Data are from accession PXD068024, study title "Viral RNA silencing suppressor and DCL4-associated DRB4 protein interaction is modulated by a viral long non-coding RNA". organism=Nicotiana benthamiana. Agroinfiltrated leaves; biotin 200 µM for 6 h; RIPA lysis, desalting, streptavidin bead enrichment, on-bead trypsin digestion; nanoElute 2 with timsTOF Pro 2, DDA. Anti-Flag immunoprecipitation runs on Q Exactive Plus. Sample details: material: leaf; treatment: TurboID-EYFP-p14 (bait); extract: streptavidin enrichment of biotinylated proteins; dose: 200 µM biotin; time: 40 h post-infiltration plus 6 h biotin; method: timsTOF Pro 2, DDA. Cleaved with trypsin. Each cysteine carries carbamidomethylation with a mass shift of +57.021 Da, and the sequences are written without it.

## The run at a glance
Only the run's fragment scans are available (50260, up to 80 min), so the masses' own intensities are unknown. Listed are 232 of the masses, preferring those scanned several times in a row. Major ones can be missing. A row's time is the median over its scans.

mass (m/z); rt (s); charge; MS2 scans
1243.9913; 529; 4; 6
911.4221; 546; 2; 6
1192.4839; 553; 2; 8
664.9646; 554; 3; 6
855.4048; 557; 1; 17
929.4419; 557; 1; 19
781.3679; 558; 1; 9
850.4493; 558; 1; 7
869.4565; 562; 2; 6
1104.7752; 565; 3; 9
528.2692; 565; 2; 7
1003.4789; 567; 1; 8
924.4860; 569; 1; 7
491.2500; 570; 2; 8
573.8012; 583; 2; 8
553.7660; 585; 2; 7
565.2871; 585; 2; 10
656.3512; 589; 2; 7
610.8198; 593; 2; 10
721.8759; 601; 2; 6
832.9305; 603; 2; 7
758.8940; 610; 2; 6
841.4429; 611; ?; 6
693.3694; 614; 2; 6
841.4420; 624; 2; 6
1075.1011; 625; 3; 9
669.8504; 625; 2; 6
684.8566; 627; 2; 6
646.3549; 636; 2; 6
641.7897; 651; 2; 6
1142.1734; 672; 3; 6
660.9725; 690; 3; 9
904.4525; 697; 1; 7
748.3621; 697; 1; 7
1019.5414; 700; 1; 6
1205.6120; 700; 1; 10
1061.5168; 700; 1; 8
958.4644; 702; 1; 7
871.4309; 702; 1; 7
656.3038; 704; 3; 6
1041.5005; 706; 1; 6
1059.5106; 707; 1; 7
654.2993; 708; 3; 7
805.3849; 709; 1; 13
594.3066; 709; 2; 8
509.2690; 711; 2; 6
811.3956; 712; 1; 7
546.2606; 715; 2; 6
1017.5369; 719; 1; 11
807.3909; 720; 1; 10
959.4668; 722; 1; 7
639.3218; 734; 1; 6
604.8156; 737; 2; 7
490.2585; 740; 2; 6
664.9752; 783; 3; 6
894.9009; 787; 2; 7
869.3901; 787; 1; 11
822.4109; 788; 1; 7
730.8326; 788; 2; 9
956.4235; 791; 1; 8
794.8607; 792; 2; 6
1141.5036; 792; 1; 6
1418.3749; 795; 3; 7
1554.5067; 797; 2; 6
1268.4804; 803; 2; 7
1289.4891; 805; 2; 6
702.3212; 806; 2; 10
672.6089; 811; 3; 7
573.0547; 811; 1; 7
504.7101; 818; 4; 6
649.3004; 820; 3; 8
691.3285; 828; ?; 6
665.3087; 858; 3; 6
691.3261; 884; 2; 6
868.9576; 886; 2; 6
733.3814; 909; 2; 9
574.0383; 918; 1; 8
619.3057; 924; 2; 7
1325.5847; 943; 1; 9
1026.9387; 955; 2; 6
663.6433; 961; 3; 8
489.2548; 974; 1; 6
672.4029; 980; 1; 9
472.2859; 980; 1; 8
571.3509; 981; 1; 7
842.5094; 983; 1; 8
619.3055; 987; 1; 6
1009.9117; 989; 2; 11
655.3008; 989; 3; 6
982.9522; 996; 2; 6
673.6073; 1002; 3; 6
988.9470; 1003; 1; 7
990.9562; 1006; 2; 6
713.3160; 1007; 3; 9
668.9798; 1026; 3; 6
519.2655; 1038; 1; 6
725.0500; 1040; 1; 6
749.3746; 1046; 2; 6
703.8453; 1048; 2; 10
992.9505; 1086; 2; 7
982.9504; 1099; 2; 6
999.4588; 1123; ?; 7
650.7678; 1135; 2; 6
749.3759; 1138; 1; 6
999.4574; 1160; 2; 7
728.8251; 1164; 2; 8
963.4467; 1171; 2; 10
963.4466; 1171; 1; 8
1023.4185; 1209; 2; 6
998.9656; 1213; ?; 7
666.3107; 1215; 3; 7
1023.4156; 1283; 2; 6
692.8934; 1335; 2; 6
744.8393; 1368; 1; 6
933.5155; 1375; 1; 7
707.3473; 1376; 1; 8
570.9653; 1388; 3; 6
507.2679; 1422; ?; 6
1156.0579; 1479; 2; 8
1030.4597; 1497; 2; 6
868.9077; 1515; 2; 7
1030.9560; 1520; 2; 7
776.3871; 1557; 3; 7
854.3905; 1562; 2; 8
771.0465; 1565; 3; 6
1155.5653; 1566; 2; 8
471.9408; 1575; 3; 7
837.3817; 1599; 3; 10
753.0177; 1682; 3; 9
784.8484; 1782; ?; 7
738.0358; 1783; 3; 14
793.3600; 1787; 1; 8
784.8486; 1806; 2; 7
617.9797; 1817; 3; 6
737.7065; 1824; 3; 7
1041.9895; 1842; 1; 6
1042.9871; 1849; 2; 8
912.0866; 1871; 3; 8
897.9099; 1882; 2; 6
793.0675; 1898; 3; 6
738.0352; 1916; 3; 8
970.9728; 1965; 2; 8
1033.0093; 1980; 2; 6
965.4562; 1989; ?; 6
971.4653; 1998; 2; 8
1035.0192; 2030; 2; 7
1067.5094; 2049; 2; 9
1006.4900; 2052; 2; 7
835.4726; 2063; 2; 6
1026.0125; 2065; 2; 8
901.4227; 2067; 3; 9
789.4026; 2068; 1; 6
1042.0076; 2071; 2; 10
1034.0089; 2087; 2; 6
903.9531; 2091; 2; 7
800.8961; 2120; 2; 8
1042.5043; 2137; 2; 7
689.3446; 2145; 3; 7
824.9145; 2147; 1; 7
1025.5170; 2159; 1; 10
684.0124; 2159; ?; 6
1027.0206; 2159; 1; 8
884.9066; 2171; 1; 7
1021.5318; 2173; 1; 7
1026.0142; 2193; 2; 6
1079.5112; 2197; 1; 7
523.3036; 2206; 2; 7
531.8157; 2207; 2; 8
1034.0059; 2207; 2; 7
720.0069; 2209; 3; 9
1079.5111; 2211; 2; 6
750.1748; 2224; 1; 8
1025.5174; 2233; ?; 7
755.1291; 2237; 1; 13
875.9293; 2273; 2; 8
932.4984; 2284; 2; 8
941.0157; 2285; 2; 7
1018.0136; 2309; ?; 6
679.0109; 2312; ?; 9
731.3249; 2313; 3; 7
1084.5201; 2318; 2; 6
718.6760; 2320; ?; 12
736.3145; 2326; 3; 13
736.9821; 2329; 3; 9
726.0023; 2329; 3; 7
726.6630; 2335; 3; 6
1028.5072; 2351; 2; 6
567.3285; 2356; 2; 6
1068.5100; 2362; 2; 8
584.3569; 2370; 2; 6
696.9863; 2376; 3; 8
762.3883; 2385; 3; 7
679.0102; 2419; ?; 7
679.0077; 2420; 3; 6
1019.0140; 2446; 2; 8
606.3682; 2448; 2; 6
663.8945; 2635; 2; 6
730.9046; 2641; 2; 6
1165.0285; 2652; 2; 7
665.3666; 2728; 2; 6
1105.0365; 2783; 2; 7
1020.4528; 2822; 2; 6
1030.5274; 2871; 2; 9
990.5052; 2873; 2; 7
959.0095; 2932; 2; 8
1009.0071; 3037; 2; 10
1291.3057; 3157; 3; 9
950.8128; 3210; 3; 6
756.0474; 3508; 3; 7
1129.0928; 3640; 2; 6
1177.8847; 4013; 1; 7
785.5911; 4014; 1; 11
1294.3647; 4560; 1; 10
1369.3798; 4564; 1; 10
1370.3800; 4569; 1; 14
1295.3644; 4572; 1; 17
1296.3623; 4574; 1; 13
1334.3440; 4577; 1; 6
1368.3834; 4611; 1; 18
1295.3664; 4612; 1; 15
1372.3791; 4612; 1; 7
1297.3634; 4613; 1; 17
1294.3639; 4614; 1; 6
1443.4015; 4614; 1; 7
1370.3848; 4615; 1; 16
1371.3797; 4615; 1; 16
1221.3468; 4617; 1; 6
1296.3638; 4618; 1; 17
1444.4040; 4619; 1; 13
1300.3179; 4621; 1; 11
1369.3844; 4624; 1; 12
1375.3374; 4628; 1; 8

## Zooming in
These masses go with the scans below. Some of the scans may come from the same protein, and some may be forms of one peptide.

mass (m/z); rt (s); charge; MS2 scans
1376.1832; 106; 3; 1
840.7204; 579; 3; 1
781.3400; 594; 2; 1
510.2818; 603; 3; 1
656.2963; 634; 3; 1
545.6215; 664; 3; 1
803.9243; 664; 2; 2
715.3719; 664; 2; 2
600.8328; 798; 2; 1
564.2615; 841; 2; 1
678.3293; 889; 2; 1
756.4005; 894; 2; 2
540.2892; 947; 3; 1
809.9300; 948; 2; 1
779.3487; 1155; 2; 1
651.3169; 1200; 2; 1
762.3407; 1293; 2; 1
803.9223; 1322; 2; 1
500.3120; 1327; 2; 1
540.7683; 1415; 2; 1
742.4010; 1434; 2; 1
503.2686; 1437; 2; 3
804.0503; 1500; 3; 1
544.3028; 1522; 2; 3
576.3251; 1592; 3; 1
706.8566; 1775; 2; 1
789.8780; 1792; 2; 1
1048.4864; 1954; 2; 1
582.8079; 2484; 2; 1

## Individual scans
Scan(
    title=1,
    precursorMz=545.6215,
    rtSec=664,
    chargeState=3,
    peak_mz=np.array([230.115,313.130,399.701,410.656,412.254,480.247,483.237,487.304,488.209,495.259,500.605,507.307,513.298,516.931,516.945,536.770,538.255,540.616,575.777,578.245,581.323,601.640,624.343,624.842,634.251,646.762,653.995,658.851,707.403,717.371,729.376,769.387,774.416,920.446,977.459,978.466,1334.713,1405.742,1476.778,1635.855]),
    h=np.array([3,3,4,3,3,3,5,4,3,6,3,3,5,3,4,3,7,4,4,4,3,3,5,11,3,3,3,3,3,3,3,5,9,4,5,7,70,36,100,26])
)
Peak identities: y9(2+) at 507.307; y11(2+) +SM[+15.9949] at 624.343; y12 +S at 1334.713; y13 +A at 1405.742; y14 +A at 1476.778; y15(2+) +A at 774.416; b3 +SAA at 230.115; y12-H2O(2+) at 658.851
Top candidate: SAAASSM[+15.9949]SALKQPTIR
Confidence in the match: 90%
From: a variant or close relative of ATP citrate synthase (LOC104236939, A0A1U7XQU0, Nicotiana sylvestris)

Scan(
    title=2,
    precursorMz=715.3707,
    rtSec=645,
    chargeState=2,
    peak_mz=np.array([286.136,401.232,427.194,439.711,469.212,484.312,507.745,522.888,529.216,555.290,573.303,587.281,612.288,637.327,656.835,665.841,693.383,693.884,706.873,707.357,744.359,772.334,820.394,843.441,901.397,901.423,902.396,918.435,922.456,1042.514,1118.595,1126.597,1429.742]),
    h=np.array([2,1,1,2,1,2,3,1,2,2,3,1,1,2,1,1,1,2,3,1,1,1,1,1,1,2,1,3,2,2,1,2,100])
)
Peak identities: y8 at 918.435; y11(2+) +ELI at 637.327; y12(2+) +G at 665.841; b3 +VGE at 286.136; b11 at 1126.597; y8-NH3 at 901.423; y9-NH3(2+) at 507.745; y12-H2O(2+) at 656.835; b11-NH3(2+) at 555.290; precursor-NH3(2+) at 706.873; precursor at 1429.742
Top candidate: VGELIGGSQREER
Confidence in the match: 85%
Alternatives: none of these [15%]
From: asparagine--tRNA ligase (LOC104239365, A0A1U7XZ96, Nicotiana sylvestris)

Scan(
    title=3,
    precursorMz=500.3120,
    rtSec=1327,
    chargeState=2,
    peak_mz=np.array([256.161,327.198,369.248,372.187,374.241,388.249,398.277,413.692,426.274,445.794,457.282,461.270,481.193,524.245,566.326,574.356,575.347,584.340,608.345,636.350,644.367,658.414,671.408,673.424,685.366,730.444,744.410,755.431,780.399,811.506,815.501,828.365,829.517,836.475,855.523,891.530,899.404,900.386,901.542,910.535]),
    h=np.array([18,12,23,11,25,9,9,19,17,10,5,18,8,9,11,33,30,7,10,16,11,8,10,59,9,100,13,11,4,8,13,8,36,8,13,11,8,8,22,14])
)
Peak identities: y4 at 374.241; y5 +S at 461.270; y6 +L at 574.356; y7 +V at 673.424; y8 +G at 730.444; y9 +V at 829.517; b4 at 327.198; b5 +V at 426.274; y9-H2O at 811.506; a5 at 398.277; internal-VGVL at 369.248
Top candidate: VAVGVLSGAVK
Confidence in the match: 99%
From: Uncharacterized protein LOC104221112 (LOC104221112, A0A1U7W834, Nicotiana sylvestris)

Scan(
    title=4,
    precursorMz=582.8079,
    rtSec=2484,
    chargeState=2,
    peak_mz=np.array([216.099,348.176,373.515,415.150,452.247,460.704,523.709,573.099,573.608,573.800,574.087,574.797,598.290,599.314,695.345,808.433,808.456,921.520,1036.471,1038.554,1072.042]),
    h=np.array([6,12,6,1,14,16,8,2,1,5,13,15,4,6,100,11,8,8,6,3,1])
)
Peak identities: y4 at 598.290; y5 +P at 695.345; y5(2+) at 348.176; y6 +L at 808.433; y7 +I at 921.520; b4-H2O at 452.247; a2 at 216.099; precursor-H2O(2+) at 573.800
Top candidate: QDILPEFFR
Confidence in the match: 99%
From: Splicing factor 3B subunit 1 (LOC104224074, A0A1U7WH24, Nicotiana sylvestris)

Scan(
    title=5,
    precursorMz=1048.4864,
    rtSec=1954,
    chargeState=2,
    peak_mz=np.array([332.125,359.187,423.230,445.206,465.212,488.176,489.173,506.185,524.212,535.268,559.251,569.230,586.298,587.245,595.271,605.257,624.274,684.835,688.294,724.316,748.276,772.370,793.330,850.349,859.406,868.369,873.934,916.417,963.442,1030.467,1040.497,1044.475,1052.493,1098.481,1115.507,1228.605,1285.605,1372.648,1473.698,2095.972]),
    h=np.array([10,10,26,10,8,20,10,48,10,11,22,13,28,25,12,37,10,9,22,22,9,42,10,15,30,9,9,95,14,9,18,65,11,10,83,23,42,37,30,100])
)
Peak identities: y3 +FTR at 423.230; y4 +Y at 586.298; y6 +GE at 772.370; y7 +S at 859.406; y8 +G at 916.417; y9 +Q at 1044.475; y10 +A at 1115.507; y11 +L at 1228.605; y12 +G at 1285.605; y13 +S at 1372.648; y14 +T at 1473.698; b7 at 724.316; b9 +SG at 868.369; b11 +LA at 1052.493; y10-NH3 at 1098.481; b3-H2O at 332.125; b5-H2O at 506.185; b6-H2O at 605.257; b8-H2O at 793.330; b9-H2O at 850.349; b10-H2O at 963.442; precursor at 2095.972
Top candidate: DFSSSVTSGLAQGSGEYFTR
Confidence in the match: 99%
From: Protein ASPARTIC PROTEASE IN GUARD CELL 2-like (LOC104225501, A0A1U7WAF0, Nicotiana sylvestris)

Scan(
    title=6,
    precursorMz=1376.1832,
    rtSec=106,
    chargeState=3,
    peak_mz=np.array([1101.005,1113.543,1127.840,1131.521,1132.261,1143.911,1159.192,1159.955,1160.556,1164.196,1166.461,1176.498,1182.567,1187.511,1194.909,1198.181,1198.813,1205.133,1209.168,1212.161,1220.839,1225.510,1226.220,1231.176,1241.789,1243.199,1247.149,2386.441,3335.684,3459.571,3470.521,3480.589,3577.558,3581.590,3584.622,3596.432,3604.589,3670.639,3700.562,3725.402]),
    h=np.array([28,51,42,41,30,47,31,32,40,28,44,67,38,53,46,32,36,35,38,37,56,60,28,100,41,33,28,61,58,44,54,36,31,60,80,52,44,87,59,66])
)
Peak identities: nothing assigned
Top candidate: no confident match

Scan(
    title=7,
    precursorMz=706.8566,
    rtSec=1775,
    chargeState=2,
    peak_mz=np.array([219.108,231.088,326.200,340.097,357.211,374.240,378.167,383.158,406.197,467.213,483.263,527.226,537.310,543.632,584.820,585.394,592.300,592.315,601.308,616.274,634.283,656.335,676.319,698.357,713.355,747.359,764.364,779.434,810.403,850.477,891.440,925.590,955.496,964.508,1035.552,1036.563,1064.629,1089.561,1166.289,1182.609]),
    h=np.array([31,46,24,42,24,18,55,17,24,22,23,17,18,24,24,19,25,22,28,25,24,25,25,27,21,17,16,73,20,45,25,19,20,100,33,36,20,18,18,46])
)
Peak identities: y3 +INK at 374.240; y4 +Y at 537.310; y6 +IE at 779.434; y7 +A at 850.477; y8 +N at 964.508; y9 +A at 1035.552; y10 +F at 1182.609; y11(2+) +E at 656.335; b3 +TEF at 378.167; b6 +ANA at 634.283; b7 +I at 747.359; y3-NH3 at 357.211; b6-H2O at 616.274; precursor-NH3(2+) at 698.357; internal-IEY at 406.197; y9 isotope at 1036.563
Top candidate: TEFANAIEYINK
Confidence in the match: 99%
From: Phosphoinositide phosphatase SAC3-like isoform X1 (LOC104225557, A0A1U7W6N2, Nicotiana sylvestris)

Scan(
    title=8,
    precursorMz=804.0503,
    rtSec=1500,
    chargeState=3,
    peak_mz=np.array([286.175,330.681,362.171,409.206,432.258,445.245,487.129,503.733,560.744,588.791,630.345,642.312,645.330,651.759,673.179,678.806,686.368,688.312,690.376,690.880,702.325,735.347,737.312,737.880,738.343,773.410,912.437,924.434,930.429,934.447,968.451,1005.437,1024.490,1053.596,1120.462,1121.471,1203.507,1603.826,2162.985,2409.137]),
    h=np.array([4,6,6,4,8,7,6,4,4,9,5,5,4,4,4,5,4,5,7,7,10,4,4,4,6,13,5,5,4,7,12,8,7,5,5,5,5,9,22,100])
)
Peak identities: y3 +KER at 432.258; y5(2+) +EV at 330.681; y8 +DDD at 1005.437; y9 +D at 1120.462; y9(2+) at 560.744; y12(2+) +LEL at 738.343; y15(2+) +KED at 924.434; y17(2+) +IS at 1024.490; y18 +D at 2162.985; b3 +FVD at 362.171; b6 +ISK at 690.376; b8 +ED at 934.447; b10(2+) +LE at 588.791; b11(2+) +L at 645.330; y9 isotope at 1121.471
Top candidate: FVDISKEDLELDDDDEVKER at M+1
Confidence in the match: 99%
From: Heat shock protein 81-1-like (LOC104218452, A0A1U7VZ16, Nicotiana sylvestris)

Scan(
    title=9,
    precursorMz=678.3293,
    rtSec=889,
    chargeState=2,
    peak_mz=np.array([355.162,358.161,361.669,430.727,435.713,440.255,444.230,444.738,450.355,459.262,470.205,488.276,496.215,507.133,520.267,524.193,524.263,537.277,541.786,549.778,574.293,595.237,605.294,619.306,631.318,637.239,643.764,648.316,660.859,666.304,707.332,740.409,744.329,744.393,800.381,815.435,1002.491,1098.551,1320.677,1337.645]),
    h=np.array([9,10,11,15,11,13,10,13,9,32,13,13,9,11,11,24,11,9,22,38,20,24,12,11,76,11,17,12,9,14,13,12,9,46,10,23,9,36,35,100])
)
Peak identities: y5 at 459.262; y6 +N[+0.9840] at 574.293; y7 +G at 631.318; y8 +L at 744.393; y9 +A at 815.435; y12 +PDA at 1098.551; y12(2+) at 549.778; b3 +QEP at 355.162; y13-H2O(2+) at 605.294; b5-NH3 at 524.193; b6-NH3 at 595.237; b7-H2O at 707.332
Top candidate: QEPDAALGN[+0.9840]GGLGR
Confidence in the match: 98%
From: Alpha-1,4 glucan phosphorylase (LOC104227105, A0A1U7WS86, Nicotiana sylvestris)

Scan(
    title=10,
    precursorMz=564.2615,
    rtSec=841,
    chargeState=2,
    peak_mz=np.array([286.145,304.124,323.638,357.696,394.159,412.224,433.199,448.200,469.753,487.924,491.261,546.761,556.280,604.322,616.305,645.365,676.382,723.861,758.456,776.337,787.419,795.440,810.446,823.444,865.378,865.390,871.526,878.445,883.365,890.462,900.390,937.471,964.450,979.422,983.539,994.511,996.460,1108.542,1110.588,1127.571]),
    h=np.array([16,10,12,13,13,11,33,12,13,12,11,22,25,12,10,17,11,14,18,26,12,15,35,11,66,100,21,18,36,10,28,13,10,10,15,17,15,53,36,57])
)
Peak identities: y7 at 865.390; y7(2+) at 433.199; y8 +V at 964.450; b7 at 878.445
Top candidate: YVPKDFQCA
Confidence in the match: 55%
Alternatives: none of these [45%]
From: 14 kDa proline-rich protein DC2.15-like (LOC104225448, A0A1U7W6A2, Nicotiana sylvestris), if the peptide is right

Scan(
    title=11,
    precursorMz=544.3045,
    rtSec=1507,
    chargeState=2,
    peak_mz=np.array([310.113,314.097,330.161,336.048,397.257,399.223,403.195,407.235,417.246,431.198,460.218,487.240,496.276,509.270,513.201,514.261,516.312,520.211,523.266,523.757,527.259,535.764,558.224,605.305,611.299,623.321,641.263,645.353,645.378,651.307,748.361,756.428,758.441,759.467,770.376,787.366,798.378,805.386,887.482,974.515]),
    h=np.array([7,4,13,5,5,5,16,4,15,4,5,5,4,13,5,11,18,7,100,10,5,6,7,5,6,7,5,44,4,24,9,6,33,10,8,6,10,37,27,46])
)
Peak identities: y3 +ELR at 417.246; y4 +V at 516.312; y5 +E at 645.353; y6 +L at 758.441; y7 +E at 887.482; y8 +S at 974.515; b3 +ISE at 330.161
Top candidate: ISELEVELR
Confidence in the match: 99%
From: Intracellular protein transport protein USO1 (LOC104242698, A0A1U7XVP4, Nicotiana sylvestris)

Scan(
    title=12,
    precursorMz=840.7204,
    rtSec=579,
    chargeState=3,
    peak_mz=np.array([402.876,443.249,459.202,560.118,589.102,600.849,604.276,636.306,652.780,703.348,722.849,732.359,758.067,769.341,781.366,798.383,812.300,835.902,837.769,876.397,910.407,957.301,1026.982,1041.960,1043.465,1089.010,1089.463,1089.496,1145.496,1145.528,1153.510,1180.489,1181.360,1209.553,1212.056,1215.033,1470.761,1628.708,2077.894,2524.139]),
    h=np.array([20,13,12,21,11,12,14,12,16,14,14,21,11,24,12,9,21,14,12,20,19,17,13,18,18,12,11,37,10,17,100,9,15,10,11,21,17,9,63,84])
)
Peak identities: y10(2+) at 604.276; y13(2+) +EPK at 781.366; y15(2+) +EE at 910.407; y17 +EE at 2077.894; y19(2+) +EV at 1153.510; y19(3+) at 769.341; b4 at 443.249; b14 at 1628.708
Top candidate: TIEVEEEEEPKEGEEKTEEEK
Confidence in the match: 90%
From: Heat shock protein 81-1-like (LOC104218452, A0A1U7VZ16, Nicotiana sylvestris)

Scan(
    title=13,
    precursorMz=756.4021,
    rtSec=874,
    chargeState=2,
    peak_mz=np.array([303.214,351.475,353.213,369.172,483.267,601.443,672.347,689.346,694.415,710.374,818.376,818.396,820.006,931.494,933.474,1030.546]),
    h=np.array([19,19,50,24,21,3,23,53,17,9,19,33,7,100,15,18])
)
Peak identities: y2 +KR at 303.214; y6 at 689.346; y7 +E at 818.396; y8 +L at 931.494; y9 +V at 1030.546; b3 +[-17.0265]-QKE at 369.172; b6 +IVL at 694.415
Top candidate: [-17.0265]-QKEIVLEGAEEKR
Confidence in the match: 99%
From: Intracellular protein transport protein USO1 (LOC104242698, A0A1U7XVP4, Nicotiana sylvestris)

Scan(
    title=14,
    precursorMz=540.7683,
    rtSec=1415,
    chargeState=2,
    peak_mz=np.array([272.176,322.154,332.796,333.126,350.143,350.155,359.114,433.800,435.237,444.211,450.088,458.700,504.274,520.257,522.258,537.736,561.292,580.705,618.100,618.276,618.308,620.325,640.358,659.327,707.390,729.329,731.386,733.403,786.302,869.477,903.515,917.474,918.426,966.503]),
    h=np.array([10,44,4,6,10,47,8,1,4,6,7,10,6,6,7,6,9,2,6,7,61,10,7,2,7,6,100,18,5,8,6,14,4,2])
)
Peak identities: y4 at 504.274; y5 +G at 561.292; y6 +G at 618.308; y7 +I at 731.386; y8 +W at 917.474; b2 +YW at 350.155; b4 +IG at 520.257; a2 at 322.154; a3 at 435.237
Top candidate: YWIGGEDIK
Confidence in the match: 99%
From: a variant or close relative of Alpha-1,4 glucan phosphorylase (LOC104227105, A0A1U7WS86, Nicotiana sylvestris)

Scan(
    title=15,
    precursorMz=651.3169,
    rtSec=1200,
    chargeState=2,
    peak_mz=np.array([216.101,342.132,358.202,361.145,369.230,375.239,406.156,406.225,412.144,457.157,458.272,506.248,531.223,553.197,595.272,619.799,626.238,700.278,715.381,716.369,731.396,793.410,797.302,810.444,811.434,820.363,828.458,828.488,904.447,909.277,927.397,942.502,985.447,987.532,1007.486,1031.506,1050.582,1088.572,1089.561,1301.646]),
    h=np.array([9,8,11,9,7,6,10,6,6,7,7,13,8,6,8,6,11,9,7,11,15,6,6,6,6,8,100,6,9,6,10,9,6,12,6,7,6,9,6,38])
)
Peak identities: y3 +LSR at 375.239; y6 +ENL at 731.396; y7 +P at 828.458; y8 +N at 942.502; b6 at 700.278; b8 +NL at 927.397; y3-NH3 at 358.202; y7-H2O at 810.444; y7-NH3 at 811.434; y7-NH3(2+) at 406.225; b3-H2O at 342.132; b4-NH3 at 457.157; b7-NH3 at 797.302
Top candidate: EETNPENLLSR
Confidence in the match: 99%
From: Heat shock protein 81-1-like (LOC104218452, A0A1U7VZ16, Nicotiana sylvestris)

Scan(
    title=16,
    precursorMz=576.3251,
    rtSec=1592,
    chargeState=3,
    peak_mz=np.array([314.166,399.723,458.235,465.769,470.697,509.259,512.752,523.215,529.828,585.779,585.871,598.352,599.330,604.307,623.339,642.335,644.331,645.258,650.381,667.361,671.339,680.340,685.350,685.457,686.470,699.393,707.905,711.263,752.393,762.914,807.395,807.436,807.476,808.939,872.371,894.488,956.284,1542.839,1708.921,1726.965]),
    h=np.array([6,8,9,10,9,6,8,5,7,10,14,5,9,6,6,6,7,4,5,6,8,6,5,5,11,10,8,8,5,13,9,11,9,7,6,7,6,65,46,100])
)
Peak identities: y7 at 685.457; y12(2+) at 650.381; y14 +EN at 1542.839; y15(2+) +A at 807.436; b3 +LAE at 314.166; b7(2+) at 399.723; b11(2+) at 585.779; b12(2+) +I at 642.335; y14-H2O(2+) at 762.914; b9-H2O(2+) at 512.752; precursor at 1726.965
Top candidate: LAENELKDEGAILIAK
Confidence in the match: 99%
From: RAN GTPase-activating protein 1-like (LOC104242850, A0A1U7YAI1, Nicotiana sylvestris)

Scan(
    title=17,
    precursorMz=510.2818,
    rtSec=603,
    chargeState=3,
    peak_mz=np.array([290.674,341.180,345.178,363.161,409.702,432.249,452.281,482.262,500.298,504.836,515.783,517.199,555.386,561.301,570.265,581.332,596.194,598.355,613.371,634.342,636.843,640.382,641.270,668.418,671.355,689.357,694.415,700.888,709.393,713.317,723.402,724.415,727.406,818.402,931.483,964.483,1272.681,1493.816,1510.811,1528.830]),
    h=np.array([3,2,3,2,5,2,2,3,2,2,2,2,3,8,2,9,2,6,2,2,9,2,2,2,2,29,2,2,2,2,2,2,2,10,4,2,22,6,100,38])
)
Compared with scan 13, the neutral mass is about 17.03 Da heavier. Recurring here: scan 13's y6, y7 and y8.
Peak identities: y3 +EKR at 432.249; y4 +E at 561.301; y6 +GA at 689.357; y6(2+) at 345.178; y7 +E at 818.402; y7(2+) at 409.702; y8 +L at 931.483; y9(2+) +V at 515.783; y11 +EI at 1272.681; y11(2+) at 636.843; y12(2+) +K at 700.888; b5 at 598.355; y6-H2O at 671.355; b4-NH3 at 482.262; b5-NH3 at 581.332; b5-H2O(2+) at 290.674; b6-NH3 at 694.415; precursor at 1528.830
Top candidate: QKEIVLEGAEEKR
Confidence in the match: 99%
From: Intracellular protein transport protein USO1 (LOC104242698, A0A1U7XVP4, Nicotiana sylvestris)

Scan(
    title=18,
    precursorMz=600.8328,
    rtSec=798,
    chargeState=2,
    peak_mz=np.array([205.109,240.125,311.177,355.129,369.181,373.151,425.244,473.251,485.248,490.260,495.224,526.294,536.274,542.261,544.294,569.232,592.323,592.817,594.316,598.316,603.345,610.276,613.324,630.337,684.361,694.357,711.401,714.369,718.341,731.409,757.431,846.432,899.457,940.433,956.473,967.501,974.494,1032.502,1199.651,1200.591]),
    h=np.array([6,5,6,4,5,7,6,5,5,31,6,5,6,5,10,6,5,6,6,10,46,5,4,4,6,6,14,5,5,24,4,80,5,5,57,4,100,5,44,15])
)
Peak identities: y5 at 490.260; y6 +L at 603.345; y7 +Q at 731.409; y8 +D at 846.432; y9 +Q at 974.494; y10(2+) +L at 544.294; b5 at 598.316; b6 +L at 711.401; y7-NH3 at 714.369; y9-H2O at 956.473; precursor-NH3(2+) at 592.323
Top candidate: LLQDQLGSAQK
Confidence in the match: 99%
From: Intracellular protein transport protein USO1 (LOC104242698, A0A1U7XVP4, Nicotiana sylvestris)

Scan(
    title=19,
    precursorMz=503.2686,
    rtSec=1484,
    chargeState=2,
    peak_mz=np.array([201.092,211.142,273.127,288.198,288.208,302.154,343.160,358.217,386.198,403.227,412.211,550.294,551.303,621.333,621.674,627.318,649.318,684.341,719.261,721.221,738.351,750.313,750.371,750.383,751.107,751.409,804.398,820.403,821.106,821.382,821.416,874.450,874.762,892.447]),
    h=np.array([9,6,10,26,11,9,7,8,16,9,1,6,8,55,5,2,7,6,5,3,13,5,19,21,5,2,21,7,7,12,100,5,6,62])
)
Peak identities: y2 +LR at 288.208; y3 +D at 403.227; y4 +F at 550.294; y5 +A at 621.333; y6 +E at 750.383; y7 +A at 821.416; y8 +A at 892.447; y3-NH3 at 386.198; y7-NH3 at 804.398; y8-H2O at 874.450; internal-AAEA at 343.160
Top candidate: LAAEAFDLR
Confidence in the match: 99%
From: Alpha-1,4 glucan phosphorylase (LOC104227105, A0A1U7WS86, Nicotiana sylvestris)

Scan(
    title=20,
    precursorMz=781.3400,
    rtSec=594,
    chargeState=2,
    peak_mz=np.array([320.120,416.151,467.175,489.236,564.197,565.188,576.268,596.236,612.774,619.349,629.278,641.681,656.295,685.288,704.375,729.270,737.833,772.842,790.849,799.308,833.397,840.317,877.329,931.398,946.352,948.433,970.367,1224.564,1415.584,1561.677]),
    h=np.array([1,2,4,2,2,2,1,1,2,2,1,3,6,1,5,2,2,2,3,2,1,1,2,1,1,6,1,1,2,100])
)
Peak identities: y7 at 704.375; y8 +E at 833.397; y9 +D at 948.433; y11 +EF at 1224.564; y11(2+) at 612.774; y12(2+) +S at 656.295; y13(2+) +Y at 737.833; b4 at 467.175; b6 +FD at 729.270; b13 at 1415.584; y9-NH3 at 931.398; b3-H2O at 320.120; b5-H2O at 596.236; b7-H2O at 840.317; precursor-NH3(2+) at 772.842; precursor at 1561.677
Top candidate: SYSEFDESAGRGEK
Confidence in the match: 99%
From: Clathrin assembly protein At2g25430 (LOC104248800, A0A1U7YXG6, Nicotiana sylvestris)

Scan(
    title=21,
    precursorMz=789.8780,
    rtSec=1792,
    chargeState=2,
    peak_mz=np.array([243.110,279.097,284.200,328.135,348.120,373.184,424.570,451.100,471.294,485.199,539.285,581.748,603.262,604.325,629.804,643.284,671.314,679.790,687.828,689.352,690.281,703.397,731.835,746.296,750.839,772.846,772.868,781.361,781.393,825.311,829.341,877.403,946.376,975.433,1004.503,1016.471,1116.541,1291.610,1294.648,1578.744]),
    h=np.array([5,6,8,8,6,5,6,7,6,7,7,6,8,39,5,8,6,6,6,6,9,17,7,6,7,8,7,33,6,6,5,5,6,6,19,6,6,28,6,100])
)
Peak identities: y5 at 604.325; y6 +V at 703.397; y8 +DW at 1004.503; y11 +GTE at 1291.610; b6 at 690.281; b8 +WV at 975.433; y9-NH3 at 1116.541; y12-H2O(2+) at 687.828; precursor-NH3(2+) at 781.361; precursor at 1578.744
Top candidate: WTGTEDWVLNTEK
Confidence in the match: 90%
From: a variant or close relative of Alpha-1,4 glucan phosphorylase (LOC104227105, A0A1U7WS86, Nicotiana sylvestris)

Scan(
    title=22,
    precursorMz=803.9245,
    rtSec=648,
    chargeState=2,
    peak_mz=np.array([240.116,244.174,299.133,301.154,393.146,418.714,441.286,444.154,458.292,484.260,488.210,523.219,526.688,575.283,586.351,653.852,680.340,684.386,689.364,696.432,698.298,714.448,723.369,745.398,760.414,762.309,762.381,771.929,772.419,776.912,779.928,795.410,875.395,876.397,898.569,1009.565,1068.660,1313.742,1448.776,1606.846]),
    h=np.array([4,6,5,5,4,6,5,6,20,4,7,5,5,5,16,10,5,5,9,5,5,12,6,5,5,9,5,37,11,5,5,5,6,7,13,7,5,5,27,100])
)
Peak identities: y4 at 458.292; y5 +Q at 586.351; y6 +K at 714.448; y8 +AL at 898.569; y12(2+) at 653.852; y13(2+) +A at 689.364; y14 +A at 1448.776; y15(2+) +A at 760.414; b4 at 301.154; b12(2+) at 575.283; y6-H2O at 696.432; y13-CH4SO at 1313.742; b9-H2O at 762.309; b10-H2O at 875.395; precursor-CH4SO(2+) at 771.929; precursor-NH3(2+) at 795.410; precursor at 1606.846
Top candidate: SAAASSM[+15.9949]SALKQPTIK
Confidence in the match: 99%
From: ATP citrate synthase (LOC104236939, A0A1U7XQU0, Nicotiana sylvestris)

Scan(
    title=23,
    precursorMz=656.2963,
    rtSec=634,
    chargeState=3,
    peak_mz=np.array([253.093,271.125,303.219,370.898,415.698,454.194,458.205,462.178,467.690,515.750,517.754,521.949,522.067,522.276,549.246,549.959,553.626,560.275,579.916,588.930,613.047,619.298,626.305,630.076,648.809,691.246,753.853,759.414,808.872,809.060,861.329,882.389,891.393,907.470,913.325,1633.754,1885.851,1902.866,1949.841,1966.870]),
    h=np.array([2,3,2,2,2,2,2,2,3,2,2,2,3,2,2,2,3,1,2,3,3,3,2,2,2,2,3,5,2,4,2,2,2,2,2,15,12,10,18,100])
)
Peak identities: y6 at 759.414; y8(2+) +QM[+15.9949] at 517.754; y13 at 1633.754; b3 +WM[+15.9949]Q at 462.178; b5 +DN at 691.246; y13-NH3(2+) at 808.872; y14-NH3(2+) at 882.389; precursor at 1966.870
Top candidate: WM[+15.9949]QDNLEQM[+15.9949]DQNVKR
Confidence in the match: 90%
From: Intracellular protein transport protein USO1 (LOC104242698, A0A1U7XVP4, Nicotiana sylvestris)

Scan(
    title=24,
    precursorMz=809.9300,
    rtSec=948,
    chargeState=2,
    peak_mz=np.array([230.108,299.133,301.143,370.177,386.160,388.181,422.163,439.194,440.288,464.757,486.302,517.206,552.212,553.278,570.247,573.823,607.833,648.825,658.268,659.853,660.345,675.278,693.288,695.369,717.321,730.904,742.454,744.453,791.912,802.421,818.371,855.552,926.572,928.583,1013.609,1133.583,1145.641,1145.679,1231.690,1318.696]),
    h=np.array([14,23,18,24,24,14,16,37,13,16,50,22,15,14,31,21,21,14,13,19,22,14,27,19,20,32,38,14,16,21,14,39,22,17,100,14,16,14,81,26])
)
Peak identities: y4 at 486.302; y6 +KQ at 742.454; y7 +L at 855.552; y8 +A at 926.572; y9 +S at 1013.609; y11 +SM at 1231.690; y12 +S at 1318.696; y12(2+) at 659.853; y13(2+) +A at 695.369; y14(2+) +A at 730.904; b5 at 388.181; b8 +SMS at 693.288; b12 at 1133.583; y11-NH3(2+) at 607.833; b5-H2O at 370.177; b8-H2O at 675.278
Top candidate: SAAASSMSALKQPTIR
Confidence in the match: 99%
From: a variant or close relative of ATP citrate synthase (LOC104236939, A0A1U7XQU0, Nicotiana sylvestris)

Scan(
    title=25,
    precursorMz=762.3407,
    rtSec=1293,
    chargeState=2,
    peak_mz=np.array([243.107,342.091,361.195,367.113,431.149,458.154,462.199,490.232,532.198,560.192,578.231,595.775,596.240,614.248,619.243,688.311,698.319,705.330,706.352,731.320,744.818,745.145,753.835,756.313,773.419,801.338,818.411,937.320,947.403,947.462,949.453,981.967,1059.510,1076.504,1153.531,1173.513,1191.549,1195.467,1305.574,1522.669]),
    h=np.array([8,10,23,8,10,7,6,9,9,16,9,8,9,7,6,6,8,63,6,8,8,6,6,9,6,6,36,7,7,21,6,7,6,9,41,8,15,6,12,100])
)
Peak identities: y2 +WR at 361.195; y3 +E at 490.232; y5 +QS at 705.330; y6 +L at 818.411; y7 +E at 947.462; y8 +E at 1076.504; y9(2+) +N at 595.775; y10 +D at 1305.574; b8 at 947.403; y5-NH3 at 688.311; y9-NH3 at 1173.513; b4-NH3 at 431.149; b5-NH3 at 560.192; b7-H2O at 801.338; precursor-NH3(2+) at 753.835
Top candidate: FADNEELQSEWR
Confidence in the match: 99%
From: Alpha-1,4 glucan phosphorylase (LOC104227105, A0A1U7WS86, Nicotiana sylvestris)

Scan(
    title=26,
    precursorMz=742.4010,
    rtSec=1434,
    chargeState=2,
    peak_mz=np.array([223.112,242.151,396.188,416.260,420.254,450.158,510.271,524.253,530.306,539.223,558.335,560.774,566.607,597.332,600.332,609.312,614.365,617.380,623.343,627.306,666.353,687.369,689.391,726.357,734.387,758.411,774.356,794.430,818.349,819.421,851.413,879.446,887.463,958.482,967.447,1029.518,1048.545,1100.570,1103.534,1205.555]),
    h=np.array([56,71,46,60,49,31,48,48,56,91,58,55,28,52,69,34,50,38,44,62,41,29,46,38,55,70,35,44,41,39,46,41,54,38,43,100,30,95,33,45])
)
Peak identities: y4 at 416.260; y6 +AA at 558.335; y7 +E at 687.369; y8 +A at 758.411; y9 +E at 887.463; y10 +A at 958.482; y11 +A at 1029.518; y12 +A at 1100.570; b2 +LQ at 242.151; b7 at 597.332
Top candidate: LQAAAAAEAEAAAAVR
Confidence in the match: 99%
From: Uncharacterized protein LOC104225730 (LOC104225730, A0A1U7WMK4, Nicotiana sylvestris)

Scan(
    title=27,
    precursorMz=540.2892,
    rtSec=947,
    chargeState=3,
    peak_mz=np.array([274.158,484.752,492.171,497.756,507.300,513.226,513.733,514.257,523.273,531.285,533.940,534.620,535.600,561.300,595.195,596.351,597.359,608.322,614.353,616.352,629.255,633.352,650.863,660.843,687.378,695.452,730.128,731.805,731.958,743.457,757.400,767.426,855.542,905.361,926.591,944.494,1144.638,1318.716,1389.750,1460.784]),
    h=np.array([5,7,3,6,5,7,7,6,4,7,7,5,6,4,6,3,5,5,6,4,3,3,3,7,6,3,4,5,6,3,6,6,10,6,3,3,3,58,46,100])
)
The same neutral mass as scan 24, at another charge and at about the same time. The peaks in common include scan 24's y7, y8 and y12.
Peak identities: y5 at 614.353; y7 +LK at 855.542; y8 +A at 926.591; y9(2+) +S at 507.300; y10 +M at 1144.638; y11(2+) +S at 616.352; y12 +S at 1318.716; y13 +A at 1389.750; y14 +A at 1460.784; y5-H2O at 596.351; y12-H2O(2+) at 650.863; y15-H2O(2+) at 757.400; precursor-NH3(3+) at 534.620
Top candidate: SAAASSMSALKQPTIR
Confidence in the match: 99%
From: a variant or close relative of ATP citrate synthase (LOC104236939, A0A1U7XQU0, Nicotiana sylvestris)

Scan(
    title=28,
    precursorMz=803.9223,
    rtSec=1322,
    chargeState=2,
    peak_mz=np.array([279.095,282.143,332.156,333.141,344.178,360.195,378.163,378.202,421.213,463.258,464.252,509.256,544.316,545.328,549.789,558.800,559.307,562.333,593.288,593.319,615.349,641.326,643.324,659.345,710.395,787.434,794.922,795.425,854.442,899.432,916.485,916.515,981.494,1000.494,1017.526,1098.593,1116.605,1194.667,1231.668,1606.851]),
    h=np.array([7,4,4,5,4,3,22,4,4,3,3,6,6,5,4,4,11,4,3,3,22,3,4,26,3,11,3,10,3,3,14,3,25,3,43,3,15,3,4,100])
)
Peak identities: y3 +NAR at 360.195; y5 +AL at 544.316; y6 +D at 659.345; y7 +K at 787.434; y8 +E at 916.485; y9 +T at 1017.526; y9(2+) at 509.256; y10 +V at 1116.605; y10(2+) at 558.800; y11(2+) +L at 615.349; b2 +YD at 279.095; b3 +V at 378.163; y6-H2O at 641.326; y9-NH3 at 1000.494; y10-H2O at 1098.593; y10-H2O(2+) at 549.789; precursor-H2O(2+) at 794.922
Top candidate: YDVLVTEKDALNAR
Confidence in the match: 99%
From: Intracellular protein transport protein USO1 (LOC104242698, A0A1U7XVP4, Nicotiana sylvestris)

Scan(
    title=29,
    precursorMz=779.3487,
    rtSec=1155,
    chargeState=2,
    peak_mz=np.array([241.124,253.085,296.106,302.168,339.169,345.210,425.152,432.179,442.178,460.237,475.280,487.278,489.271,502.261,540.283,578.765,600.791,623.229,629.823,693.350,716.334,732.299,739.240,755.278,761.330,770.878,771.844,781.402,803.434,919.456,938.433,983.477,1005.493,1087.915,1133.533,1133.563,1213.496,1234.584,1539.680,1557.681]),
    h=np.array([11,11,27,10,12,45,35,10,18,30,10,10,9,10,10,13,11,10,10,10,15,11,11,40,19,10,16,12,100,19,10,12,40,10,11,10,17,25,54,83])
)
Peak identities: y3 +PTK at 345.210; y4 +D at 460.237; y7 +PVF at 803.434; y9 +SD at 1005.493; y10 +Q at 1133.533; y11 +T at 1234.584; b3 +CYT at 425.152; b6 +QSD at 755.278; b10 at 1213.496; a2 at 296.106
Top candidate: CYTQSDPVFDPTK
Confidence in the match: 99%
From: Protein ASPARTIC PROTEASE IN GUARD CELL 2-like (LOC104225501, A0A1U7WAF0, Nicotiana sylvestris)

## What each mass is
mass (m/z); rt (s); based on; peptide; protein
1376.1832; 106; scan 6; unassigned; -
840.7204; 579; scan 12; TIEVEEEEEPKEGEEKTEEEK; Heat shock protein 81-1-like (A0A1U7VZ16)
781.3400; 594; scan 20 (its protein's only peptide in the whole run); SYSEFDESAGRGEK; Clathrin assembly protein At2g25430 (A0A1U7YXG6) (rests on one peptide)
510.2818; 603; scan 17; QKEIVLEGAEEKR; Intracellular protein transport protein USO1 (A0A1U7XVP4)
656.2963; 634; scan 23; WM[+15.9949]QDNLEQM[+15.9949]DQNVKR; Intracellular protein transport protein USO1 (A0A1U7XVP4)
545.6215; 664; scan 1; SAAASSM[+15.9949]SALKQPTIR; a variant or close relative of ATP citrate synthase (A0A1U7XQU0)
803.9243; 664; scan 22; SAAASSM[+15.9949]SALKQPTIK; ATP citrate synthase (A0A1U7XQU0)
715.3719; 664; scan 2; VGELIGGSQREER; asparagine--tRNA ligase (A0A1U7XZ96)
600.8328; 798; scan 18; LLQDQLGSAQK; Intracellular protein transport protein USO1 (A0A1U7XVP4)
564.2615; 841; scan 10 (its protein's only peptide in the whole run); YVPKDFQCA (uncertain); 14 kDa proline-rich protein DC2.15-like (A0A1U7W6A2), if the peptide is right (rests on one peptide)
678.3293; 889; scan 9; QEPDAALGN[+0.9840]GGLGR; Alpha-1,4 glucan phosphorylase (A0A1U7WS86)
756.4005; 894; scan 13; [-17.0265]-QKEIVLEGAEEKR; Intracellular protein transport protein USO1 (A0A1U7XVP4)
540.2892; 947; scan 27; SAAASSMSALKQPTIR; a variant or close relative of ATP citrate synthase (A0A1U7XQU0)
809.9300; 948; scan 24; SAAASSMSALKQPTIR; a variant or close relative of ATP citrate synthase (A0A1U7XQU0)
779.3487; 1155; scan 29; CYTQSDPVFDPTK; Protein ASPARTIC PROTEASE IN GUARD CELL 2-like (A0A1U7WAF0)
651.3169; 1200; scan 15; EETNPENLLSR; Heat shock protein 81-1-like (A0A1U7VZ16)
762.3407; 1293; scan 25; FADNEELQSEWR; Alpha-1,4 glucan phosphorylase (A0A1U7WS86)
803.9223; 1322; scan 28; YDVLVTEKDALNAR; Intracellular protein transport protein USO1 (A0A1U7XVP4)
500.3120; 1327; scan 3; VAVGVLSGAVK; Uncharacterized protein LOC104221112 (A0A1U7W834)
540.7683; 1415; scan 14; YWIGGEDIK; a variant or close relative of Alpha-1,4 glucan phosphorylase (A0A1U7WS86)
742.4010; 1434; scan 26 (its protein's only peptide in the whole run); LQAAAAAEAEAAAAVR; Uncharacterized protein LOC104225730 (A0A1U7WMK4) (rests on one peptide)
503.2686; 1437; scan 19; LAAEAFDLR; Alpha-1,4 glucan phosphorylase (A0A1U7WS86)
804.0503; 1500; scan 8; FVDISKEDLELDDDDEVKER at M+1; Heat shock protein 81-1-like (A0A1U7VZ16)
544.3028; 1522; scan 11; ISELEVELR; Intracellular protein transport protein USO1 (A0A1U7XVP4)
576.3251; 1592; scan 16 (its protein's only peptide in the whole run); LAENELKDEGAILIAK; RAN GTPase-activating protein 1-like (A0A1U7YAI1) (rests on one peptide)
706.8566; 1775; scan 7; TEFANAIEYINK; Phosphoinositide phosphatase SAC3-like isoform X1 (A0A1U7W6N2)
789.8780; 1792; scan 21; WTGTEDWVLNTEK; a variant or close relative of Alpha-1,4 glucan phosphorylase (A0A1U7WS86)
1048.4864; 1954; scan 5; DFSSSVTSGLAQGSGEYFTR; Protein ASPARTIC PROTEASE IN GUARD CELL 2-like (A0A1U7WAF0)
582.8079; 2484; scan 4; QDILPEFFR; Splicing factor 3B subunit 1 (A0A1U7WH24)

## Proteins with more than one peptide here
- Scans 1, 22, 24 and 27: 2 peptides of ATP citrate synthase (LOC104236939, A0A1U7XQU0, Nicotiana sylvestris) or of its close relatives.
- Scans 5 and 29: 2 peptides of Protein ASPARTIC PROTEASE IN GUARD CELL 2-like (LOC104225501, A0A1U7WAF0, Nicotiana sylvestris). These scans cover residues 134-153 and 184-196 of its 491 residues.
- Scans 8, 12 and 15: 3 peptides of Heat shock protein 81-1-like (LOC104218452, A0A1U7VZ16, Nicotiana sylvestris). These scans cover residues 248-258, 304-324 and 596-615 of its 798 residues.
- Scans 9, 14, 19, 21 and 25: 5 peptides of Alpha-1,4 glucan phosphorylase (LOC104227105, A0A1U7WS86, Nicotiana sylvestris) or of its close relatives.
- Scans 11, 13, 17, 18, 23 and 28: 5 peptides of Intracellular protein transport protein USO1 (LOC104242698, A0A1U7XVP4, Nicotiana sylvestris). These scans cover residues 35-49, 198-206, 347-357, 493-506 and 566-578 of its 612 residues.